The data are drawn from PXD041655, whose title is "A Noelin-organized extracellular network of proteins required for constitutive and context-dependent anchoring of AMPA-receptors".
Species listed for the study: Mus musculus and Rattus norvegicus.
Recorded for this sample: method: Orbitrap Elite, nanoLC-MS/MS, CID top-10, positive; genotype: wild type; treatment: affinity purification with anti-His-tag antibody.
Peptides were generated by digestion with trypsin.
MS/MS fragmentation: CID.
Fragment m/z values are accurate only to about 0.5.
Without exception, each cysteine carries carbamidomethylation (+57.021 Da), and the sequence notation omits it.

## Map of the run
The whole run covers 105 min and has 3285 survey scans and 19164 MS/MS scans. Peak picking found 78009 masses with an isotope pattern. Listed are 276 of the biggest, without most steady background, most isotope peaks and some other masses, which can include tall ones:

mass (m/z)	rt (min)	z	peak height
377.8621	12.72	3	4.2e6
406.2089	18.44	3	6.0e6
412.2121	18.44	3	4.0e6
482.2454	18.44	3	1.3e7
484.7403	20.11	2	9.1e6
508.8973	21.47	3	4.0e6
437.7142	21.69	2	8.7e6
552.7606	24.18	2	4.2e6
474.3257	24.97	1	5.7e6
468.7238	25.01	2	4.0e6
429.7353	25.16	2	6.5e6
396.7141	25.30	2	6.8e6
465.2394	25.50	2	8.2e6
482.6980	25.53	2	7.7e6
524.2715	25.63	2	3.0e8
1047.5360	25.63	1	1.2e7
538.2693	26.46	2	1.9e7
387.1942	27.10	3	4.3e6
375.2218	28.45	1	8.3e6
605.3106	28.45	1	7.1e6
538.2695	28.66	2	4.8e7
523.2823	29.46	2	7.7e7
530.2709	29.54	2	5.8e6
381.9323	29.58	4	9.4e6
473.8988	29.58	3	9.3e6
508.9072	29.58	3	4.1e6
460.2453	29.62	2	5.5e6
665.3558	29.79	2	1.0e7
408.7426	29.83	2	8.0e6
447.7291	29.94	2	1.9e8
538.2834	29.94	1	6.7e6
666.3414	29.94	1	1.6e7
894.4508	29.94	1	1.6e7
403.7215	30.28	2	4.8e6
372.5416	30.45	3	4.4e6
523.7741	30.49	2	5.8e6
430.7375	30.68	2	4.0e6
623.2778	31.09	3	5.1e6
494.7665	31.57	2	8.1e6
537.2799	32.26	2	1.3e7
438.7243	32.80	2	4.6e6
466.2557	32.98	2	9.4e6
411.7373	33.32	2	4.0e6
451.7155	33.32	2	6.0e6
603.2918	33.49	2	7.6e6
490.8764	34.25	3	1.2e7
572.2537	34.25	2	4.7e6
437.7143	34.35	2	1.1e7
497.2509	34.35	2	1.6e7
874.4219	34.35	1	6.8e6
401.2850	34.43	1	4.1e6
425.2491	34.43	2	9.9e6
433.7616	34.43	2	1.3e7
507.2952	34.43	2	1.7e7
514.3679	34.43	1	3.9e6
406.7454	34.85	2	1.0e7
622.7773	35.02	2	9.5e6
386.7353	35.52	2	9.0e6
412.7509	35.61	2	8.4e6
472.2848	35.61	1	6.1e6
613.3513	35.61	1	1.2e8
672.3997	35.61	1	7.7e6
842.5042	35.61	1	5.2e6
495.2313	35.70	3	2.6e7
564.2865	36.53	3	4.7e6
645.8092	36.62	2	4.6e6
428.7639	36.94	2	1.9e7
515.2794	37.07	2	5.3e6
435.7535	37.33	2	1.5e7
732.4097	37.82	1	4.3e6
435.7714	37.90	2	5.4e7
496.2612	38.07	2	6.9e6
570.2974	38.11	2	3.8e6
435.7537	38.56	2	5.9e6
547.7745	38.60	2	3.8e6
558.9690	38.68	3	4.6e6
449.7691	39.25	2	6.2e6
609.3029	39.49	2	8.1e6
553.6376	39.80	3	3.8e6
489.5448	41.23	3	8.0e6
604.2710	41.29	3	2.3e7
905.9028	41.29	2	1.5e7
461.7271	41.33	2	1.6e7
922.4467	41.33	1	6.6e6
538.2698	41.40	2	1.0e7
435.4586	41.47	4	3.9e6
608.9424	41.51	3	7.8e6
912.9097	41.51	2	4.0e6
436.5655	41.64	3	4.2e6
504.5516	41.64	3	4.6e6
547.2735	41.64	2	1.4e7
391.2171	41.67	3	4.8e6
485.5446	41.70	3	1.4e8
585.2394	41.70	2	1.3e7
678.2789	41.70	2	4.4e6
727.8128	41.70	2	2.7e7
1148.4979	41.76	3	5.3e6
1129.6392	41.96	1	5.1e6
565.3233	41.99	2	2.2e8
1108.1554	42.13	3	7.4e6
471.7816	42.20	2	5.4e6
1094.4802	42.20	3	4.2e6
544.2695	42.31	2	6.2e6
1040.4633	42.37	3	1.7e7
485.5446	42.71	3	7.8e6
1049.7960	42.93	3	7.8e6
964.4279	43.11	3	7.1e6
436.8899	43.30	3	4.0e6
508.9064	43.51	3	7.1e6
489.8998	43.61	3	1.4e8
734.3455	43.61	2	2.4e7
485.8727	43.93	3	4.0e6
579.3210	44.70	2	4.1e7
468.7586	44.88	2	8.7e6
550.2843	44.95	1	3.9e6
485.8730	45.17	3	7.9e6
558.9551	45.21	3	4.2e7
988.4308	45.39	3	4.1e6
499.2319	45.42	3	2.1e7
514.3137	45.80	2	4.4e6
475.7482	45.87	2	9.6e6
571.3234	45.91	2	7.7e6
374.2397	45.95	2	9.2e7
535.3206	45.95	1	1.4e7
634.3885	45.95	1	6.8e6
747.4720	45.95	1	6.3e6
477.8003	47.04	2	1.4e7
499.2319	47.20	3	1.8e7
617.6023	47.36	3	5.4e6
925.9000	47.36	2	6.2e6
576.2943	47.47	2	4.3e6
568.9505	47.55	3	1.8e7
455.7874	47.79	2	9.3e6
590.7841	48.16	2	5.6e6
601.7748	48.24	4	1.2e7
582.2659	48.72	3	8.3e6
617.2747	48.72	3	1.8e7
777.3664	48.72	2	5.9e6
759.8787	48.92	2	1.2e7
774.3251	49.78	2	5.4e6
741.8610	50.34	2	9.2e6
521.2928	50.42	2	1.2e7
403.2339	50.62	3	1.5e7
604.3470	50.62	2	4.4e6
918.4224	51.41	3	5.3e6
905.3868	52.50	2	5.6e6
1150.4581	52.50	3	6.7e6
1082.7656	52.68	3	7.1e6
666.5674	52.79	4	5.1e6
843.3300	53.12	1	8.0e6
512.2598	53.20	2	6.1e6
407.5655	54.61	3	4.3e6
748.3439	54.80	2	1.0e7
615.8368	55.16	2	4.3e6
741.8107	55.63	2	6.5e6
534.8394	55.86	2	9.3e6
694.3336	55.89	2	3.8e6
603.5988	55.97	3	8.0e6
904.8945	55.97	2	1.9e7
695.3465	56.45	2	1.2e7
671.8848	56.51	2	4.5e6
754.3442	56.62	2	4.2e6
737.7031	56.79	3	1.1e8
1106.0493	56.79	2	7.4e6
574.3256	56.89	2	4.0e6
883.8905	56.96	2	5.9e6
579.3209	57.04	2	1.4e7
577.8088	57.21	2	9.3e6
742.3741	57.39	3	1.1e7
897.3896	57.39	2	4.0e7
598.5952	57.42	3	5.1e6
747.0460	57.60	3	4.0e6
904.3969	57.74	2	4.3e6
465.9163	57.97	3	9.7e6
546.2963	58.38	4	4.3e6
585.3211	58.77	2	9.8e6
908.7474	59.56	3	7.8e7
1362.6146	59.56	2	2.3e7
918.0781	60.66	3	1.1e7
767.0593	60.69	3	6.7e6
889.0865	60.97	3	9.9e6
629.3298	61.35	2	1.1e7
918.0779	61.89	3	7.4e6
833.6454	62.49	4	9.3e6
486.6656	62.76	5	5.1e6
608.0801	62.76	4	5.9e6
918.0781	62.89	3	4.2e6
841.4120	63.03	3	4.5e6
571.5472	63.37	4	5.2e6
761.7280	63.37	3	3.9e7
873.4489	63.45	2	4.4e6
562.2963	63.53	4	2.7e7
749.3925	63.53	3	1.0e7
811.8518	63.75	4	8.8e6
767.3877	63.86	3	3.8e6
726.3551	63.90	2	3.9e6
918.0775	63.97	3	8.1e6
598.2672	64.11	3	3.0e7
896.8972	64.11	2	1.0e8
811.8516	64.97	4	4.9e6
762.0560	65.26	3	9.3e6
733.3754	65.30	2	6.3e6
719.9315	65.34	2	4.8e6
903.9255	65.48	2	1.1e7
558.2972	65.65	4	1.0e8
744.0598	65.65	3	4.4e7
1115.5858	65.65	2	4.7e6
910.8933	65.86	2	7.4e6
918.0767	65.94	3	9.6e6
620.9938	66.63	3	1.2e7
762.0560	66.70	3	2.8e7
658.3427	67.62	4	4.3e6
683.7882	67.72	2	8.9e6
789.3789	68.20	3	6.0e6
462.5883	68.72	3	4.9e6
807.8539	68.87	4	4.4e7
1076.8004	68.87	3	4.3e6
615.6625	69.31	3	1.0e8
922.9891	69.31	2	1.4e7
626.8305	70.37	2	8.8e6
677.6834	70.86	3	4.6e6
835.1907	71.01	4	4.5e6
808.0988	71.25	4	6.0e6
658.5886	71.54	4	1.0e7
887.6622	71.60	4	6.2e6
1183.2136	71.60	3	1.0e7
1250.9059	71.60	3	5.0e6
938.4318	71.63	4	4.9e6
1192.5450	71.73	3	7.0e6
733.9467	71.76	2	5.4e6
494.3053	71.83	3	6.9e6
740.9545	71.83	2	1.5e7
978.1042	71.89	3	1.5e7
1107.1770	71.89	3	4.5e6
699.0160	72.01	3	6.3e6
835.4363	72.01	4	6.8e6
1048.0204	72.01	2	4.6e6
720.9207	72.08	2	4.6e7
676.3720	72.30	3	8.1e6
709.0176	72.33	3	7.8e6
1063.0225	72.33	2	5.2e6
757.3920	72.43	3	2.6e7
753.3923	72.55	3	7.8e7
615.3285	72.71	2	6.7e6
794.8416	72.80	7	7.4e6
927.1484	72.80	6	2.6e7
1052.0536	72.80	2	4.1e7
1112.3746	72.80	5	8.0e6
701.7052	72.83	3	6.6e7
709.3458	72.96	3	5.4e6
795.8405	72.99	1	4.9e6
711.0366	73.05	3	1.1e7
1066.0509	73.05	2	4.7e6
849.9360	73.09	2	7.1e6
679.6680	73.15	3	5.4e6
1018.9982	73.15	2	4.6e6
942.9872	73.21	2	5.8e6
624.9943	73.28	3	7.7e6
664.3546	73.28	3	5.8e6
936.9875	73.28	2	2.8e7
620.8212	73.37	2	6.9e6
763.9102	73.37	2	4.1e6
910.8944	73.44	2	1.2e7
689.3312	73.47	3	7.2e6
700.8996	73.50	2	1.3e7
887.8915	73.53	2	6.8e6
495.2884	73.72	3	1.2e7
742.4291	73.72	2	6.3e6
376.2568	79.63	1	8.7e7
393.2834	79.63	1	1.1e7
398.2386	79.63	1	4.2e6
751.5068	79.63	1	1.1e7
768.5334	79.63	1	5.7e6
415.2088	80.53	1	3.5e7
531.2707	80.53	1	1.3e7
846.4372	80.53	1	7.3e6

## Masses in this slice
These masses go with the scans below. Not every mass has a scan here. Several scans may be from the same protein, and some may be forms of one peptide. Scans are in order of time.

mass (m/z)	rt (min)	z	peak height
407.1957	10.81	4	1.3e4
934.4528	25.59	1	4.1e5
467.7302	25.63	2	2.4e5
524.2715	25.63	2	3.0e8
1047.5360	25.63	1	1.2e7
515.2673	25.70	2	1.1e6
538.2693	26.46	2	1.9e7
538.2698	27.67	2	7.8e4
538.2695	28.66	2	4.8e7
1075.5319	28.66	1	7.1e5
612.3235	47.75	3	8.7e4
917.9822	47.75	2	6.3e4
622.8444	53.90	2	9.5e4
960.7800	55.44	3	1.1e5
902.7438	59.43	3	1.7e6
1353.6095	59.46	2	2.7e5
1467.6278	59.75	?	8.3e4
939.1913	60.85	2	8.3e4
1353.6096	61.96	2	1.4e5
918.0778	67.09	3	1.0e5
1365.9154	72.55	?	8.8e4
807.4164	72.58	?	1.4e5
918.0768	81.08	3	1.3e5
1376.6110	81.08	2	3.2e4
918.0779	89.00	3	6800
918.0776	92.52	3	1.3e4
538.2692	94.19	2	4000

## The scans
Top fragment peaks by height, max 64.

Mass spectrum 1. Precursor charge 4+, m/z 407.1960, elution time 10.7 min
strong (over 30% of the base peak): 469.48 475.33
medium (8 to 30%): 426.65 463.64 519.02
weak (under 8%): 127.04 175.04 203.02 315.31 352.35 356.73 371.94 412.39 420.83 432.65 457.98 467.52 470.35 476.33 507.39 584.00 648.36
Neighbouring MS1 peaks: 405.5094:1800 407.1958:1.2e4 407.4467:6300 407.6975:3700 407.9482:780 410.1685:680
Top candidate: AMQESQQGHKGEAPK - fairly high
Source protein: SH3 and multiple ankyrin repeat domains protein 2 (Shank2, Q80Z38)
Assigned peaks:
- 469.48: y13-18(3+)
- 475.33: y13(3+)
- 426.65: y12-18(3+)
- 519.02: y14(3+)
- 175.04: a2
- 584.00: y11(2+)
- 203.02: b2
- 432.65: y12(3+)

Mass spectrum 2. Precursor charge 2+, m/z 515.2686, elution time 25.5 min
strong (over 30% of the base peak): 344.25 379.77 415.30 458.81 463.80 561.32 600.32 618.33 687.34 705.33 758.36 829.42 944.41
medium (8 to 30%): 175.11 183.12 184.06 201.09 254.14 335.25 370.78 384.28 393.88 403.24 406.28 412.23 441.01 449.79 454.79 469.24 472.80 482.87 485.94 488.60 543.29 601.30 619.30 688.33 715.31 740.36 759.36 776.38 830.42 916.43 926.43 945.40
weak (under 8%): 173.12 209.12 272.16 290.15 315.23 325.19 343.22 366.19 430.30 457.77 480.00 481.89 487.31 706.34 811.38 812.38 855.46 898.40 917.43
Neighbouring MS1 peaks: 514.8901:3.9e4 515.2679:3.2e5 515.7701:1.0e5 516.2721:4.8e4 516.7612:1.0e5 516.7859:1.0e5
Top candidate: LSAAS(-h2o)GGTLDR - low or LSAASGGT(-h2o)LDR - very low
The fragments leave the site open.
Source protein: Noelin (Olfm1, O88998)
Assigned peaks under the best match:
- 415.30: y9(2+)
- 829.42: y9
- 758.36: y8
- 687.34: y7
- 618.33: y6
- 458.81: y10(2+)
- 344.25: y7(2+)
- 379.77: y8(2+)
- 561.32: y5
- 254.14: b3-18
- 916.43: y10
- 830.42: y9 iso1
- 412.23: b5
- 759.36: y8 iso1
- 403.24: y3
- 201.09: b2
- 688.33: y7 iso1
- 543.29: y5-18
- 183.12: b2-18
- 469.24: b6
- 619.30: y6 iso1
- 175.11: y1
- 740.36: b9
- 343.22: b4
- 173.12: a2
- 855.46: b10
- 325.19: b4-18
- 290.15: y2
- 315.23: a4
- 487.31: y4-17
- 898.40: y10-18
- 812.38: y9-17
- 917.43: y10 iso1
- 811.38: y9-18

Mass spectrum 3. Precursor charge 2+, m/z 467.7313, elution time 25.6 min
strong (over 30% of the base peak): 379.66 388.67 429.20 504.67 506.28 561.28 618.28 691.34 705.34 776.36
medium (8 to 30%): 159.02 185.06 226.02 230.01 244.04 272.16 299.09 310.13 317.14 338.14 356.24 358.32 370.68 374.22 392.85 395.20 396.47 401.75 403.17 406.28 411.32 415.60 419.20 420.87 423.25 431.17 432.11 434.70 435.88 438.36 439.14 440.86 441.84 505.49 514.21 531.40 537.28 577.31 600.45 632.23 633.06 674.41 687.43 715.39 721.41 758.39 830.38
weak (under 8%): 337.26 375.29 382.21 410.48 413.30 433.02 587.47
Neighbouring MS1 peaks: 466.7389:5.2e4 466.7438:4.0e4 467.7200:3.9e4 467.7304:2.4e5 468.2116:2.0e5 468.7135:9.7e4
Top candidate: SAASGGTLDR - high
Source protein: Noelin (Olfm1, O88998)
Assigned peaks:
- 618.28: y6
- 705.34: y7
- 776.36: y8
- 388.67: y8(2+)
- 561.28: y5
- 159.02: b2
- 272.16: y2-18 or y5-18(2+)
- 230.01: b3
- 403.17: y3
- 317.14: b4
- 374.22: b5
- 830.38: y9-17
- 758.39: y8-18
- 299.09: b4-18
- 431.17: b6
- 514.21: b7-18
- 413.30: b6-18

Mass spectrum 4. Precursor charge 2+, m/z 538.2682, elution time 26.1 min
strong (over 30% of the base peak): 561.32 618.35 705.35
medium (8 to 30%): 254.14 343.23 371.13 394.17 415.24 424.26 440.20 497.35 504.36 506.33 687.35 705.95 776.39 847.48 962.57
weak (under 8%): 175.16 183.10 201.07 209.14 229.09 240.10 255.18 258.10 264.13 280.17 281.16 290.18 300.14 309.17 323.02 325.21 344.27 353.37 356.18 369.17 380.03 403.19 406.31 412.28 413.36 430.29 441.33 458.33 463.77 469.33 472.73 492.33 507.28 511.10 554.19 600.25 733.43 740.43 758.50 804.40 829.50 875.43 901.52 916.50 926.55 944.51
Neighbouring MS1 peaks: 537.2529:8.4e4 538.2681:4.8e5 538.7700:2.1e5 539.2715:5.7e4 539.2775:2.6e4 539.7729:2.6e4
Relative to scan 3, this peptide measures about 141.07 Da heavier. The peaks in common include scan 3's y3, y5, y6, y7 and y8. Moved by the same mass: that scan's b2 to 300.14 (b3 here), b3 to 371.13 (b4 here), b4 to 458.33 (b5 here).
Top candidate: LS(fo)AASGGTLDR - low or (fo)-LSAASGGTLDR - very low
The fragments leave the site open.
Source protein: Noelin (Olfm1, O88998)
Assigned peaks under the best match:
- 705.35: y7
- 618.35: y6
- 561.32: y5
- 776.39: y8
- 847.48: y9
- 415.24: y9-18(2+)
- 371.13: b4
- 504.36: y4
- 687.35: y7-18
- 424.26: y9(2+)
- 962.57: y10
- 440.20: b5-18
- 343.23: a4
- 497.35: b6-18
- 403.19: y3
- 300.14: b3
- 600.25: y6-18
- 290.18: y2
- 458.33: b5
- 829.50: y9-18
- 281.16: y5(2+)
- 229.09: b2
- 944.51: y10-18
- 201.07: a2
- 175.16: y1
- 441.33: b5-18 iso1
- 554.19: b7-18
- 901.52: b10

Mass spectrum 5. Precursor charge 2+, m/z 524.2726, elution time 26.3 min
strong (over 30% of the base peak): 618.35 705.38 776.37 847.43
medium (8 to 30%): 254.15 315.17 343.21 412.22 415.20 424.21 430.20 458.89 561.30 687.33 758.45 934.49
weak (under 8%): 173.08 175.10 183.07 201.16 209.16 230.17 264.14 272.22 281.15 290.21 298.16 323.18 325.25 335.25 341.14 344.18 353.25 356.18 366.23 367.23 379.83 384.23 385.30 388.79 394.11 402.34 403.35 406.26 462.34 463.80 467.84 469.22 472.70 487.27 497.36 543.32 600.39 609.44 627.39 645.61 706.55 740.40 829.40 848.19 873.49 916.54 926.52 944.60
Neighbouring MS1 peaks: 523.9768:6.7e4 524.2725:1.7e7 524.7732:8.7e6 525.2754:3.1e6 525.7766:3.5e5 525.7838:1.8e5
Relative to scan 3, this peptide measures about 113.08 Da heavier. The two peak together, so the shorter may have broken off the longer in the ion source. The peaks in common include scan 3's y3, y5, y6, y7 and y8. Shifted by that mass: scan 3's b3 to 343.21 (b4 here), b4 to 430.20 (b5 here).
Top candidate: LSAASGGTLDR - high
Source protein: Noelin (Olfm1, O88998)
Assigned peaks:
- 705.38: y7
- 618.35: y6
- 847.43: y9
- 776.37: y8
- 561.30: y5
- 415.20: y9-18(2+)
- 254.15: b3-18
- 412.22: b5-18
- 343.21: b4
- 934.49: y10
- 458.89: y10-18(2+)
- 315.17: a4
- 424.21: y9(2+)
- 430.20: b5
- 687.33: y7-18
- 758.45: b9
- 829.40: y9-18
- 469.22: b6-18
- 183.07: b2-18
- 467.84: y10(2+)
- 403.35: y3
- 201.16: b2
- 290.21: y2
- 600.39: y6-18
- 325.25: b4-18
- 916.54: y10-18
- 353.25: y7(2+)
- 740.40: b9-18
- 175.10: y1
- 281.15: y5(2+)
- 173.08: a2
- 706.55: y7 iso1
- 873.49: b10
- 543.32: y5-18

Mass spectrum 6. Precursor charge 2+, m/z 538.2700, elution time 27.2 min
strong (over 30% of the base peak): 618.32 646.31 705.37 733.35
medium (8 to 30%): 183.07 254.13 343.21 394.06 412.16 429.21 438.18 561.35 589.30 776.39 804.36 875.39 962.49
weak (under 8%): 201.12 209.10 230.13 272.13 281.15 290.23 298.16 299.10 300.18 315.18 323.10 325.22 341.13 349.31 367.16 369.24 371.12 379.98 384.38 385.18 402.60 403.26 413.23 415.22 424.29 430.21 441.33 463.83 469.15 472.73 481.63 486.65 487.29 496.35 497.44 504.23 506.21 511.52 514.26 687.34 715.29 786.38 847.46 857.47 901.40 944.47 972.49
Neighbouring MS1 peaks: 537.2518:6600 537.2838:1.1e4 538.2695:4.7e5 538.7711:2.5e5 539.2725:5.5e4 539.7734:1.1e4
Top candidate: no peptide assigned

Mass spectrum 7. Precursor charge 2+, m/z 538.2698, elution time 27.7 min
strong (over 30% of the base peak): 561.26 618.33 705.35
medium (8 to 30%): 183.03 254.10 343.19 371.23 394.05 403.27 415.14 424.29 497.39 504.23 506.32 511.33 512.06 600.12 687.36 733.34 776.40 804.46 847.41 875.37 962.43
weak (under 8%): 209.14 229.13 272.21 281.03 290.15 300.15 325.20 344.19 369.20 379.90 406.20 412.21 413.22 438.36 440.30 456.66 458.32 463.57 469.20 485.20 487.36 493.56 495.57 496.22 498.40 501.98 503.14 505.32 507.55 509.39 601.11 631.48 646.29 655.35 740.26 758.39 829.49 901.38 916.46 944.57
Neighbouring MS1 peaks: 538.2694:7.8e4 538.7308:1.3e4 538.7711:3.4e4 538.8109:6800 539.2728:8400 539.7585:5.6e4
Compared with scan 5, this peptide measures about 27.99 Da heavier. Recurring here: scan 5's y2, y3, y5, y6, y7, y8, y9 and y9(2+). Shifted by that mass: that scan's b2 to 229.13, b4 to 371.23, b5 to 458.32, b10 to 901.38, y10 to 962.43.
Top candidate: LS(fo)AASGGTLDR - low or (fo)-LSAASGGTLDR - very low or LSAAS(fo)GGTLDR - very low
The fragments leave the site open.
Source protein: Noelin (Olfm1, O88998)
Assigned peaks under the best match:
- 705.35: y7
- 618.33: y6
- 561.26: y5
- 847.41: y9
- 776.40: y8
- 504.23: y4
- 962.43: y10
- 343.19: a4
- 371.23: b4
- 687.36: y7-18
- 403.27: y3
- 424.29: y9(2+)
- 440.30: b5-18
- 458.32: b5
- 505.32: y4 iso1
- 229.13: b2
- 655.35: b8-18
- 829.49: y9-18
- 290.15: y2
- 300.15: b3
- 901.38: b10

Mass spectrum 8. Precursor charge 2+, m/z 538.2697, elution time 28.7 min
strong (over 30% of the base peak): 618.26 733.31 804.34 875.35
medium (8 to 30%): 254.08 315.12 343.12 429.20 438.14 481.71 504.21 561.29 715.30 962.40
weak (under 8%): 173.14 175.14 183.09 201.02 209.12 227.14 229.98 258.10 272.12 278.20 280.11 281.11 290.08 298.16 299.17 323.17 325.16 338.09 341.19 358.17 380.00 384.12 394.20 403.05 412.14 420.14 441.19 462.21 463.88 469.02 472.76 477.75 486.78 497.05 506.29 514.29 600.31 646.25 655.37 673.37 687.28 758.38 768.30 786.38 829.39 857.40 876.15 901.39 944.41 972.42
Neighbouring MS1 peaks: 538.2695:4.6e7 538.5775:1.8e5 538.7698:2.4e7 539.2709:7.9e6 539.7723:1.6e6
Compared with scan 5, the neutral mass is about 27.99 Da heavier. Shared peaks include scan 5's b2, b4, y2, y5 and y6. Moved by the same mass, divided by the ion's charge: scan 5's b10 to 901.39, y7 to 733.31, y8 to 804.34, y9 to 875.35, y9(2+) to 438.14.
Top candidate: LSAAS(fo)GGTLDR - fairly high
Source protein: Noelin (Olfm1, O88998)
Assigned peaks:
- 733.31: y7
- 875.35: y9
- 804.34: y8
- 618.26: y6
- 254.08: b3-18
- 561.29: y5
- 962.40: y10
- 438.14: y9(2+)
- 715.30: y7-18
- 343.12: b4
- 429.20: y9-18(2+)
- 315.12: a4
- 504.21: y4
- 481.71: y10(2+)
- 201.02: b2
- 183.09: b2-18
- 290.08: y2
- 173.14: a2
- 944.41: y10-18
- 901.39: b10
- 325.16: b4-18
- 768.30: b9-18
- 758.38: a9

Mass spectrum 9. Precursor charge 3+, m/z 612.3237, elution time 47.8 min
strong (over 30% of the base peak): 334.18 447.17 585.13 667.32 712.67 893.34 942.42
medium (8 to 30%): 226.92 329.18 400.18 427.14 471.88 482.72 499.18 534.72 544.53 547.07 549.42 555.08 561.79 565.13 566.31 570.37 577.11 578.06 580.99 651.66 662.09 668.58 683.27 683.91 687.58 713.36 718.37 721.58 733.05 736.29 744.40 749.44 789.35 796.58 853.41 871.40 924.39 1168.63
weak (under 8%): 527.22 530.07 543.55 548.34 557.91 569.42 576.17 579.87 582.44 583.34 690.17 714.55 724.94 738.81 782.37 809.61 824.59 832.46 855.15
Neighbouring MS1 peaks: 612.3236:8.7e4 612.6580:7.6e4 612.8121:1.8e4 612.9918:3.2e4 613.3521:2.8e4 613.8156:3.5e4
Top candidate: TEGALQISAAPEPAVAPGR - high
Source protein: SH3 and multiple ankyrin repeat domains protein 2 (Shank2, Q80Z38)
Assigned peaks:
- 667.32: y7
- 447.17: y9(2+)
- 334.18: y7(2+)
- 585.13: b12(2+)
- 942.42: b10
- 893.34: y9
- 499.18: y5
- 1168.63: b12
- 427.14: b9-18(2+)
- 718.37: b15(2+)
- 924.39: b10-18
- 871.40: b9
- 713.36: b7
- 400.18: y4
- 471.88: b10(2+)
- 482.72: y10(2+)
- 570.37: y6
- 561.79: y12(2+)
- 853.41: b9-18
- 329.18: y3
- 782.37: b8-18
- 738.81: y15(2+)
- 714.55: b7 iso1

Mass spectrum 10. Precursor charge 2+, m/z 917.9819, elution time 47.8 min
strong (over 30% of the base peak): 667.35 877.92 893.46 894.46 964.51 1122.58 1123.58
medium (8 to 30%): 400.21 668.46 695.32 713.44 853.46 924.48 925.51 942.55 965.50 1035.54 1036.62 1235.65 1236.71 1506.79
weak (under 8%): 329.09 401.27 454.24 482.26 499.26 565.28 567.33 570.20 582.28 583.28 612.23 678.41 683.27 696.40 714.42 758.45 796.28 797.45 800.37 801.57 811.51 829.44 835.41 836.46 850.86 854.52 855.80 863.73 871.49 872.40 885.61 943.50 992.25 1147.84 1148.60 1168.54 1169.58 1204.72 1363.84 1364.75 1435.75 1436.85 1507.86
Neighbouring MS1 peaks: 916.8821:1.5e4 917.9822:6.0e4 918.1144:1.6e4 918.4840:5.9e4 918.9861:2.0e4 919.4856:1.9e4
Same neutral mass as scan 9, in a different charge state and at about the same time. Recurring here: scan 9's b10, b12, y3, y4, y5, y6, y7 and y9.
Top candidate: TEGALQISAAPEPAVAPGR - high
Source protein: SH3 and multiple ankyrin repeat domains protein 2 (Shank2, Q80Z38)
Assigned peaks:
- 893.46: y9
- 1122.58: y12
- 894.46: y9 iso1
- 964.51: y10
- 1123.58: y12 iso1
- 667.35: y7
- 965.50: y10 iso1
- 1035.54: y11
- 668.46: y7 iso1
- 1235.65: y13
- 400.21: y4
- 1036.62: y11 iso1
- 1236.71: y13 iso1
- 853.46: b9-18
- 942.55: b10
- 924.48: b10-18
- 713.44: b7
- 695.32: b7-18
- 1506.79: b16
- 1507.86: b16 iso1
- 871.49: b9
- 329.09: y3
- 499.26: y5
- 943.50: b10 iso1
- 1363.84: y14
- 1435.75: b15
- 1168.54: b12
- 1364.75: y14 iso1
- 582.28: b6-18
- 796.28: y8
- 570.20: y6
- 454.24: b5-18
- 800.37: b8
- 1169.58: b12 iso1
- 714.42: b7 iso1
- 401.27: y4 iso1
- 797.45: y8 iso1
- 872.40: b9 iso1
- 482.26: y5-17
- 801.57: b8 iso1

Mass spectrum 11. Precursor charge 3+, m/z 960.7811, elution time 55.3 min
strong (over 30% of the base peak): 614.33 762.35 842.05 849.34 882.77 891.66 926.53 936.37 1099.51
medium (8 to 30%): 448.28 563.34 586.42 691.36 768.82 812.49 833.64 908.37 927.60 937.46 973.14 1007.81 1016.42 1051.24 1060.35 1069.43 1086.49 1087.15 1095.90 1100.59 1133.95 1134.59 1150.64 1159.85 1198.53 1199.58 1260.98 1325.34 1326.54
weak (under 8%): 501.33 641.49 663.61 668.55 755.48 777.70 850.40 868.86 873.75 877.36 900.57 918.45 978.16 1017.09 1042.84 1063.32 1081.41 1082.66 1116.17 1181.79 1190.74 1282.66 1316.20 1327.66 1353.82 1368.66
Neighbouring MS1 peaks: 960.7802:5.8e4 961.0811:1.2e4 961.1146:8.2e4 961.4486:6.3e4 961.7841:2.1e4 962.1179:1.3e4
Top candidate: RSTGVLPTNPEESWQVYSSAQDSEGR - high
Source protein: Noelin (Olfm1, O88998)
Assigned peaks:
- 1099.51: y10
- 891.66: b16(2+)
- 936.37: y9
- 849.34: y8
- 762.35: y7
- 614.33: b6
- 926.53: b9
- 842.05: b15(2+)
- 1100.59: y10 iso1
- 1133.95: y20(2+)
- 1198.53: y11
- 1325.34: b24(2+)
- 1051.24: b19-18(2+)
- 691.36: y6
- 563.34: y5
- 927.60: b9 iso1
- 1060.35: b19(2+)
- 937.46: y9 iso1
- 1159.85: b21(2+)
- 1016.42: b18(2+)
- 1095.90: b20(2+)
- 586.42: a6
- 1199.58: y11 iso1
- 973.14: b17(2+)
- 1260.98: b23(2+)
- 1086.49: b20-18(2+)
- 1150.64: b21-18(2+)
- 448.28: y4
- 812.49: b8
- 1368.66: b13
- 918.45: y9-18
- 501.33: b5
- 1081.41: y10-18
- 1190.74: y21(2+)
- 1316.20: b24-18(2+)
- 978.16: y17(2+)
- 850.40: y8 iso1
- 641.49: b12(2+)

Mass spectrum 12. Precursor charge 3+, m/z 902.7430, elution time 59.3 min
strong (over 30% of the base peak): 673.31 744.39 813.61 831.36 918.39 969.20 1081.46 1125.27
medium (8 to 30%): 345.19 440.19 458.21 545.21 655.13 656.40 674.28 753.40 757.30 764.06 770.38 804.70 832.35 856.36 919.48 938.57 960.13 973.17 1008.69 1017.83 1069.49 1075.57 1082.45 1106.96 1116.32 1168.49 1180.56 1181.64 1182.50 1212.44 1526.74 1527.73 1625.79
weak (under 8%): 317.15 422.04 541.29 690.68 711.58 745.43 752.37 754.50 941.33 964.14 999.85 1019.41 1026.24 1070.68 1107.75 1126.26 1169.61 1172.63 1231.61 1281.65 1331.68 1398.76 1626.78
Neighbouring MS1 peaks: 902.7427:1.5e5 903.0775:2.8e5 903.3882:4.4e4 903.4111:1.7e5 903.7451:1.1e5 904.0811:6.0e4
Top candidate: STGVLPTNPEESWQVYSSAQD(-h2o)SEGR - very low or STGVLPTNPEESWQVYSSAQDSE(-h2o)GR - very low or STGVLPTNPEESWQVYSSAQDS(-h2o)EGR - very low
The fragments leave the site open.
Source protein: Noelin (Olfm1, O88998)
Assigned peaks under the best match:
- 1125.27: y20(2+)
- 813.61: b15(2+)
- 673.31: y6
- 918.39: y9
- 744.39: y7
- 1081.46: y10
- 969.20: y17(2+)
- 831.36: y8
- 545.21: y5
- 1181.64: y21(2+)
- 770.38: b8
- 1008.69: b19-18(2+)
- 458.21: b5
- 1082.45: y10 iso1
- 919.48: y9 iso1
- 832.35: y8 iso1
- 1625.79: b15
- 656.40: b7
- 938.57: b17(2+)
- 1180.56: y11
- 1526.74: b14
- 764.06: b14(2+)
- 674.28: y6 iso1
- 440.19: b5-18
- 345.19: b4
- 973.17: b18-18(2+)
- 960.13: y17-18(2+)
- 856.36: y15(2+)
- 1212.44: b12
- 753.40: b8-17
- 1527.73: b14 iso1
- 745.43: y7 iso1
- 1026.24: y18(2+)
- 1398.76: b13
- 1172.63: y21-18(2+)
- 752.37: b8-18
- 1626.78: b15 iso1
- 541.29: y10(2+)
- 317.15: a4

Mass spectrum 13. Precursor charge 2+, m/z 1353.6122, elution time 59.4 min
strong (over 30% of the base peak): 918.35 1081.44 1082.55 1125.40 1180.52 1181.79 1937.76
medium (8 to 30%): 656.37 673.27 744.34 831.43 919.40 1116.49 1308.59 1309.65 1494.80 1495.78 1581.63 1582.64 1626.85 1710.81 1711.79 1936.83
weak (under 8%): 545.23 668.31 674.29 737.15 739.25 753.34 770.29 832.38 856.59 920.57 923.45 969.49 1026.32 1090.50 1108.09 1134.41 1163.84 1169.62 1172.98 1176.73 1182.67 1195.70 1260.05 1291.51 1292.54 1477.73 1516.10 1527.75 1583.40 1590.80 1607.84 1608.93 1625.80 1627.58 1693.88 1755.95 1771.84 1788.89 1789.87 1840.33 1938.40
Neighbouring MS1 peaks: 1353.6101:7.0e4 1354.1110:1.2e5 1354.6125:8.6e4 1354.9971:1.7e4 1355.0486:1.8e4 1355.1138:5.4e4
Top candidate: STGVLPTNPEESWQVYSSAQD(-h2o)SEGR - low or STGVLPTNPEESWQVYSSAQDS(-h2o)EGR - very low or STGVLPTNPEESWQVYSSAQDSE(-h2o)GR - very low
The fragments leave the site open.
Source protein: Noelin (Olfm1, O88998)
Assigned peaks under the best match:
- 1125.40: b11 or y20(2+)
- 1181.79: y21(2+)
- 1081.44: y10
- 1082.55: y10 iso1
- 918.35: y9
- 1180.52: y11
- 1581.63: y14
- 1308.59: y12
- 1582.64: y14 iso1
- 1309.65: y12 iso1
- 1936.83: y17
- 831.43: y8
- 919.40: y9 iso1
- 1494.80: y13
- 673.27: y6
- 744.34: y7
- 1711.79: y15 iso1
- 1710.81: y15
- 656.37: b7
- 1608.93: b15-18 iso1
- 1625.80: b15
- 1607.84: b15-18
- 770.29: b8
- 1789.87: b16 iso1
- 545.23: y5
- 1291.51: y12-17
- 832.38: y8 iso1
- 1788.89: b16
- 753.34: b8-17
- 1195.70: b12-17
- 1771.84: b16-17
- 674.29: y6 iso1
- 1292.54: y12-17 iso1
- 1477.73: y13-17

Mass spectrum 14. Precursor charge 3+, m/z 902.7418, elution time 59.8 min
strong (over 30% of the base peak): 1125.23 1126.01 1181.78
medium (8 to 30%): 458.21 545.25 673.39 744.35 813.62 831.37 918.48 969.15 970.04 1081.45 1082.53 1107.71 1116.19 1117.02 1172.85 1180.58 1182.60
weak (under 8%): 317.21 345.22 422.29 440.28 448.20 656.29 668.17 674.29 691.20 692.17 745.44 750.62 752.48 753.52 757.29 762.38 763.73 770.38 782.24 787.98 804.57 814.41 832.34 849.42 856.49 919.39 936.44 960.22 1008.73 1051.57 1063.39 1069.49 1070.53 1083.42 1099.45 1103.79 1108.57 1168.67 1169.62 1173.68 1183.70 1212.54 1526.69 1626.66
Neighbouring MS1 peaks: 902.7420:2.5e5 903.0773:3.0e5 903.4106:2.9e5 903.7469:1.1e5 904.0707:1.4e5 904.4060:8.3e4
Top candidate: unidentified

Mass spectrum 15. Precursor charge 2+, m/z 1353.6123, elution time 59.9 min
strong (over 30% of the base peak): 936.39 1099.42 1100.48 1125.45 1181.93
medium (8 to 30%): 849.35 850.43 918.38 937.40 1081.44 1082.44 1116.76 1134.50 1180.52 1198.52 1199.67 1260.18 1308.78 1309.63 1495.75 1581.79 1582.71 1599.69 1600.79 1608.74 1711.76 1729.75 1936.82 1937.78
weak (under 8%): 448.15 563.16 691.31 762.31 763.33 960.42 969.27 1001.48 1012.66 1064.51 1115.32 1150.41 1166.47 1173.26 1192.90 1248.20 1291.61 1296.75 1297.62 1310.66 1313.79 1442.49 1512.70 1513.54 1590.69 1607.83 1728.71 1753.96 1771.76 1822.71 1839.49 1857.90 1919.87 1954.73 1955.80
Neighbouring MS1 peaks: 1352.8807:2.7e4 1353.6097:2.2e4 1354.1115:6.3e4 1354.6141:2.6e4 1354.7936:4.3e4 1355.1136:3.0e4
Top candidate: no reliable match

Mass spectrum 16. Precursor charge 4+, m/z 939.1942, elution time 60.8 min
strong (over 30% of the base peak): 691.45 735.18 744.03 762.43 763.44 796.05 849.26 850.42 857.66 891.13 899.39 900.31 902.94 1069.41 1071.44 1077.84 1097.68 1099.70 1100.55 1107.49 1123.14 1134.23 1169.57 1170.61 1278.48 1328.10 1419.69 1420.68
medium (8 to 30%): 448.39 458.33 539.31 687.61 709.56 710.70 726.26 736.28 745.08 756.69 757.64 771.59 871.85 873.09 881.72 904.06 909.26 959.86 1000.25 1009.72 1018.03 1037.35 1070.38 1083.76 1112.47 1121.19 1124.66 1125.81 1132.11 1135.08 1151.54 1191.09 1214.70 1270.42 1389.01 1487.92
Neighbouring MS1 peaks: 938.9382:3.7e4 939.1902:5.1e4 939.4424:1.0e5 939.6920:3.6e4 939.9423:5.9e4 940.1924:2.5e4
Top candidate: LSAASGGTLDRSTGVLPTNPEESWQVYSSAQDSEGR at M+1 - medium or LSAASGGTLDRSTGVLPTN(deam)PEESWQVYSSAQDSEGR - very low
Either deamidation, or the instrument picked a heavier isotope.
Source protein: Noelin (Olfm1, O88998)
Assigned peaks under the best match:
- 744.03: b16(2+)
- 1134.23: y20(2+)
- 1278.48: b25(2+)
- 849.26: y8
- 1099.70: y10
- 1077.84: b22(2+)
- 1328.10: b26(2+)
- 691.45: y6
- 762.43: y7
- 900.31: b19(2+)
- 850.42: y8 iso1
- 1100.55: y10 iso1
- 687.61: b15(2+)
- 1121.19: b23(2+)
- 448.39: y4

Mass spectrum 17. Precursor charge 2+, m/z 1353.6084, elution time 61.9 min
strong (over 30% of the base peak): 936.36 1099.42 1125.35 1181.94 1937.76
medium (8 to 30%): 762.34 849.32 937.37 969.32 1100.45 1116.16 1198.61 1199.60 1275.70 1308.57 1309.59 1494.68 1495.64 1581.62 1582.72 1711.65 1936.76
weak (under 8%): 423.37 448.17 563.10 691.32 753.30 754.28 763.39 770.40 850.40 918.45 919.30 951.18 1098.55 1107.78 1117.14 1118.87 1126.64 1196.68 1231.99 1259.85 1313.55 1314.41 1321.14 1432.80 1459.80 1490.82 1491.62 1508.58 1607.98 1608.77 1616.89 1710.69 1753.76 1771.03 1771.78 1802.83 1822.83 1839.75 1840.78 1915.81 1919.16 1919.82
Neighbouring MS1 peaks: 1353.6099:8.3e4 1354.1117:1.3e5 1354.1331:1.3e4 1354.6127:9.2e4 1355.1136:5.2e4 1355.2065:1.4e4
Top candidate: STGVLPTNPEES(-h2o)WQVYSSAQDSEGR - low or STGVLPTNPEE(-h2o)SWQVYSSAQDSEGR - very low
The fragments leave the site open.
Source protein: Noelin (Olfm1, O88998), if the peptide is right
Assigned peaks under the best match:
- 1125.35: y20(2+) or b11
- 1181.94: y21(2+)
- 936.36: y9
- 1099.42: y10
- 1936.76: y17
- 1581.62: y14
- 849.32: y8
- 1308.57: y12-18
- 1100.45: y10 iso1
- 1494.68: y13-18
- 937.37: y9 iso1
- 969.32: y17(2+)
- 1309.59: y12-18 iso1
- 1116.16: y20-18(2+)
- 1198.61: y11
- 762.34: y7
- 691.32: y6
- 563.10: y5
- 1710.69: y15
- 448.17: y4
- 763.39: y7 iso1
- 753.30: b8-17
- 1508.58: b14
- 1919.82: y17-17
- 918.45: y9-18
- 1491.62: b14-17
- 1753.76: b16-17
- 770.40: b8
- 1822.83: y16-17

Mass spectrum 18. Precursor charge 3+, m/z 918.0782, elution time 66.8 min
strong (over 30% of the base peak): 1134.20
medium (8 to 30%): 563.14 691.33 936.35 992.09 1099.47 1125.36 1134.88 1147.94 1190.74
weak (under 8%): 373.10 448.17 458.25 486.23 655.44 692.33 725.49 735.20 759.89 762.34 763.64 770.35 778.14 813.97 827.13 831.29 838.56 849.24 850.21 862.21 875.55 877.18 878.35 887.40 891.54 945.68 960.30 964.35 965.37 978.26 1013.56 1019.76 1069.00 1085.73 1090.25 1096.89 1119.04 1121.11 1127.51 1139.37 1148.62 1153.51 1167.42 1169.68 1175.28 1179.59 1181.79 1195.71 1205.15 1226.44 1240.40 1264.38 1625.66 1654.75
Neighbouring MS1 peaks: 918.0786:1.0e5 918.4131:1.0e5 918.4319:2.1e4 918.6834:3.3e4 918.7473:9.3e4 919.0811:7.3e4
Top candidate: (fo)-STGVLPTNPEESWQVYSSAQDSEGR - very low or STGVLPTNPEESWQVYS(fo)SAQDSEGR - very low or S(fo)TGVLPTNPEESWQVYSSAQDSEGR - very low or ST(fo)GVLPTNPEESWQVYSSAQDSEGR - very low
The fragments leave the site open.
Source protein: Noelin (Olfm1, O88998), if the peptide is right
Assigned peaks under the best match:
- 1134.20: y20(2+)
- 1190.74: y21(2+)
- 691.33: y6
- 1099.47: y10
- 936.35: y9
- 563.14: y5
- 762.34: y7
- 373.10: b4
- 849.24: y8
- 692.33: y6 iso1
- 458.25: a5
- 770.35: a8
- 448.17: y4
- 831.29: y8-18
- 486.23: b5
- 1153.51: b11

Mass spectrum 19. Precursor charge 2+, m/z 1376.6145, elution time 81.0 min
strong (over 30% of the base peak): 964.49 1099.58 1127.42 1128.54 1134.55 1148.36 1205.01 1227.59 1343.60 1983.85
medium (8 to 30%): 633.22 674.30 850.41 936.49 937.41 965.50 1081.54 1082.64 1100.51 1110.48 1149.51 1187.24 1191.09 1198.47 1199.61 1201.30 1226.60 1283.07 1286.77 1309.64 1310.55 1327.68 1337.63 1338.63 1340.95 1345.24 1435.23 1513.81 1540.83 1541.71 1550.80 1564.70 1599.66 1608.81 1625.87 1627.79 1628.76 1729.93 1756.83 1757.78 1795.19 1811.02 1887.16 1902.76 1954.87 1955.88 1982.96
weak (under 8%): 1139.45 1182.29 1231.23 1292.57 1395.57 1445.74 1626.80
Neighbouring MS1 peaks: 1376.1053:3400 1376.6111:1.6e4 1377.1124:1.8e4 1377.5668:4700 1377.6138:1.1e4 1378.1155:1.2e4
Top candidate: STGVLPTNPEESWQVYS(fo)SAQDSEGR - very low or STGVLPTNPEESWQVYSS(fo)AQDSEGR - very low or STGVLPTNPEESWQVYSSAQDS(fo)EGR - very low
The fragments leave the site open.
Source protein: Noelin (Olfm1, O88998), if the peptide is right
Assigned peaks under the best match:
- 1148.36: y20(2+)
- 1127.42: y10
- 964.49: y9
- 1205.01: y21(2+)
- 1128.54: y10 iso1
- 1099.58: y19(2+)
- 965.50: y9 iso1
- 1628.76: y14 iso1
- 1226.60: y11
- 1627.79: y14
- 1982.96: y17
- 1625.87: b15
- 1337.63: y12-17
- 1110.48: y10-17
- 1608.81: b15-17
- 1756.83: y15
- 1757.78: y15 iso1
- 850.41: b9-17
- 1540.83: y13
- 674.30: y6-17
- 1626.80: b15 iso1

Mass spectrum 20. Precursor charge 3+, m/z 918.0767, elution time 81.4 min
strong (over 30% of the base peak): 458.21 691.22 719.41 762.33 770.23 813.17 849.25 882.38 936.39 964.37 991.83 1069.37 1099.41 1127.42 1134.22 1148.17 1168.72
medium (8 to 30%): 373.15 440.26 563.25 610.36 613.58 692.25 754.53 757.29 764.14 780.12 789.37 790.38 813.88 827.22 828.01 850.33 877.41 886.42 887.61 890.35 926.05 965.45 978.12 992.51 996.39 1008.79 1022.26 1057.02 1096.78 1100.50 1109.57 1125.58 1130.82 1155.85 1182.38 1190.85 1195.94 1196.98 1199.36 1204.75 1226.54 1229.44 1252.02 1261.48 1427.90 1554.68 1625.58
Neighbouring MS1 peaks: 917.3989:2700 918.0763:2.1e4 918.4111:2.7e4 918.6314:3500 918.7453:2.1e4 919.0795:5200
Compared with scan 11, the neutral mass is about 128.11 Da lighter. Shared peaks include that scan's y5, y6 and y7. Shifted by that mass, divided by the ion's charge: that scan's b24(2+) to 1261.48 (b23(2+) here).
Top candidate: STGVLPTNPEESWQVYSS(fo)AQDSEGR - low or STGVLPTNPEESWQVYS(fo)SAQDSEGR - very low
The fragments leave the site open.
Source protein: Noelin (Olfm1, O88998)
Assigned peaks under the best match:
- 964.37: y9
- 1148.17: y20(2+)
- 691.22: y6
- 762.33: y7
- 1127.42: y10
- 458.21: b5
- 1099.41: y19(2+)
- 813.17: b15(2+)
- 991.83: y17(2+)
- 563.25: y5
- 1125.58: b11
- 877.41: y8
- 1204.75: y21(2+)
- 764.14: b14(2+)
- 1261.48: b23(2+)
- 965.45: y9 iso1
- 692.25: y6 iso1
- 440.26: b5-18
- 1252.02: b23-18(2+)
- 1226.54: y11
- 996.39: b10 or b18(2+)

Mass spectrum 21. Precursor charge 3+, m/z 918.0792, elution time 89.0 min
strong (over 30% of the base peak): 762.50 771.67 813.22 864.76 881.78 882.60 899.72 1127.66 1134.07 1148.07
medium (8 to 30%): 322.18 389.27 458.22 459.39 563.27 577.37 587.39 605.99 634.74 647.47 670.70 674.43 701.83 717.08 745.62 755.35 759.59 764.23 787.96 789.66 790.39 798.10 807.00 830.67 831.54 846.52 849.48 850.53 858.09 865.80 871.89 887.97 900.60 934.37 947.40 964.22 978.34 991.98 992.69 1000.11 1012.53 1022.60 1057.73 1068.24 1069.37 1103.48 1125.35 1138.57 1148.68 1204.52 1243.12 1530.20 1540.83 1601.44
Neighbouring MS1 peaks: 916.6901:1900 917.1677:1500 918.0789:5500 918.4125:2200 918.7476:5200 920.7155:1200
Top candidate: STGVLPTNPEESWQVYS(fo)SAQDSEGR - very low
Source protein: Noelin (Olfm1, O88998), if the peptide is right
Assigned peaks:
- 1148.07: y20(2+)
- 762.50: y7
- 1127.66: y10
- 813.22: b15(2+)
- 1022.60: b19-18(2+)
- 674.43: y6-17
- 991.98: y17(2+)
- 850.53: b9-17
- 563.27: y5
- 1540.83: y13
- 764.23: b14(2+)
- 1204.52: y21(2+)
- 849.48: y8
- 947.40: y9-17
- 458.22: b5

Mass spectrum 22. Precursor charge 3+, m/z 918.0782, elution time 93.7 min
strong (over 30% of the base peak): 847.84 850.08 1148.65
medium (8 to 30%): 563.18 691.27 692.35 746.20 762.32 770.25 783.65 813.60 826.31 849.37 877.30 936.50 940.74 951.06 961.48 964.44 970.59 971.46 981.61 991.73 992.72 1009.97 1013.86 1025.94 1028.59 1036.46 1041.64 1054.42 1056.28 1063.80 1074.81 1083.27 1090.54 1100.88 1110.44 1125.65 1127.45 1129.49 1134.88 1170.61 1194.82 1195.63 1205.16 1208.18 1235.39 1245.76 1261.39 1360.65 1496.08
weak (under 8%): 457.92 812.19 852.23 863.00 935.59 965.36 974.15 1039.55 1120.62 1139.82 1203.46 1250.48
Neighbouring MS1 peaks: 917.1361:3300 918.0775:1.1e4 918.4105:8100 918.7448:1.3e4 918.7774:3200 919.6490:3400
Top candidate: STGVLPTNPEESWQVYSS(fo)AQDSEGR - very low or STGVLPTNPEESWQVYS(fo)SAQDSEGR - very low
The fragments leave the site open.
Source protein: Noelin (Olfm1, O88998), if the peptide is right
Assigned peaks under the best match:
- 813.60: b15(2+)
- 762.32: y7
- 1127.45: y10
- 691.27: y6
- 877.30: y8
- 964.44: y9
- 563.18: y5
- 1110.44: y10-17
- 1125.65: b11
- 692.35: y6 iso1
- 965.36: y9 iso1

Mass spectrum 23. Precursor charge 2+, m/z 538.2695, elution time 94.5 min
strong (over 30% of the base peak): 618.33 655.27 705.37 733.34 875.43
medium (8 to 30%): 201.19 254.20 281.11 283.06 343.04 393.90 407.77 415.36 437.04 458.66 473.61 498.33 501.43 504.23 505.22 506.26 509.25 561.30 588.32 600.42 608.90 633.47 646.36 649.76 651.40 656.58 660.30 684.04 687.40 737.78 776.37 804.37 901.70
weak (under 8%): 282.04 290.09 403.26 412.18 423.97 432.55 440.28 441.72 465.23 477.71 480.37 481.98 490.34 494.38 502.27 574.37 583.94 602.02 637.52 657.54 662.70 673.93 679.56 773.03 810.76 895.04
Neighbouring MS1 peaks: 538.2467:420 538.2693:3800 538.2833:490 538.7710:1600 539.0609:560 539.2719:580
Same precursor as scan 8, but 66 min later. The peaks in common include scan 8's b2, y2, y4, y5, y6, y7, y8 and y9.
Top candidate: LSAAS(fo)GGTLDR - fairly high
Source protein: Noelin (Olfm1, O88998)
Assigned peaks:
- 655.27: b8-18
- 733.34: y7
- 618.33: y6
- 875.43: y9
- 804.37: y8
- 504.23: y4
- 561.30: y5
- 201.19: b2
- 254.20: b3-18
- 281.11: y5(2+)
- 403.26: y3
- 290.09: y2
- 440.28: b5-18

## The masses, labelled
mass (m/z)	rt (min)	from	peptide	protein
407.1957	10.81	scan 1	AMQESQQGHKGEAPK	Shank2
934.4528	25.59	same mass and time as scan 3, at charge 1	SAASGGTLDR	Olfm1
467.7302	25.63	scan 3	SAASGGTLDR	Olfm1
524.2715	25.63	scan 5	LSAASGGTLDR	Olfm1
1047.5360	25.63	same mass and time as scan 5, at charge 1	LSAASGGTLDR	Olfm1
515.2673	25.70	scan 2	LSAAS(-h2o)GGTLDR (site uncertain)	Olfm1
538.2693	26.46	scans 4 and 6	LS(fo)AASGGTLDR (site uncertain)	Olfm1
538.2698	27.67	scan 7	LS(fo)AASGGTLDR (site uncertain)	Olfm1
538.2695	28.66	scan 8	LSAAS(fo)GGTLDR	Olfm1
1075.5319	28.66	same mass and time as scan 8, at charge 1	LSAAS(fo)GGTLDR	Olfm1
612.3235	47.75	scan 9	TEGALQISAAPEPAVAPGR	Shank2
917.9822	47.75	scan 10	TEGALQISAAPEPAVAPGR	Shank2
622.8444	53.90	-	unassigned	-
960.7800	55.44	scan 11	RSTGVLPTNPEESWQVYSSAQDSEGR	Olfm1
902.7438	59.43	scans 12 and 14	STGVLPTNPEESWQVYSSAQD(-h2o)SEGR (site uncertain)	Olfm1
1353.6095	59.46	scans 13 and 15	STGVLPTNPEESWQVYSSAQD(-h2o)SEGR (site uncertain)	Olfm1
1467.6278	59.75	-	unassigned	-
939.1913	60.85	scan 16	LSAASGGTLDRSTGVLPTNPEESWQVYSSAQDSEGR at M+1 (uncertain)	Olfm1
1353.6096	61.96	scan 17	STGVLPTNPEES(-h2o)WQVYSSAQDSEGR (only a guess)	Olfm1, if the peptide is right
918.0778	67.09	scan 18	(fo)-STGVLPTNPEESWQVYSSAQDSEGR (only a guess)	Olfm1, if the peptide is right
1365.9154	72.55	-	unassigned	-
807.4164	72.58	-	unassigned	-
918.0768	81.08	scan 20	STGVLPTNPEESWQVYSS(fo)AQDSEGR (site uncertain)	Olfm1
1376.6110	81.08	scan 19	STGVLPTNPEESWQVYS(fo)SAQDSEGR (only a guess)	Olfm1, if the peptide is right
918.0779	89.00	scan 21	STGVLPTNPEESWQVYS(fo)SAQDSEGR (only a guess)	Olfm1, if the peptide is right
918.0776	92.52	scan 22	STGVLPTNPEESWQVYSS(fo)AQDSEGR (only a guess)	Olfm1, if the peptide is right
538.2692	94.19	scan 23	LSAAS(fo)GGTLDR	Olfm1

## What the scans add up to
- Scans 1, 9 and 10: 2 peptides of SH3 and multiple ankyrin repeat domains protein 2 (Shank2, Q80Z38). These scans cover residues 851-865 and 980-998 of its 1476 residues.
- Scans 2, 3, 4, 5, 7, 8, 11, 12, 13, 16, 20 and 23: 5 peptides of Noelin (Olfm1, O88998). These scans cover residues 37-72 of its 485 residues. Scans 17, 18, 19, 21 and 22 may belong here too.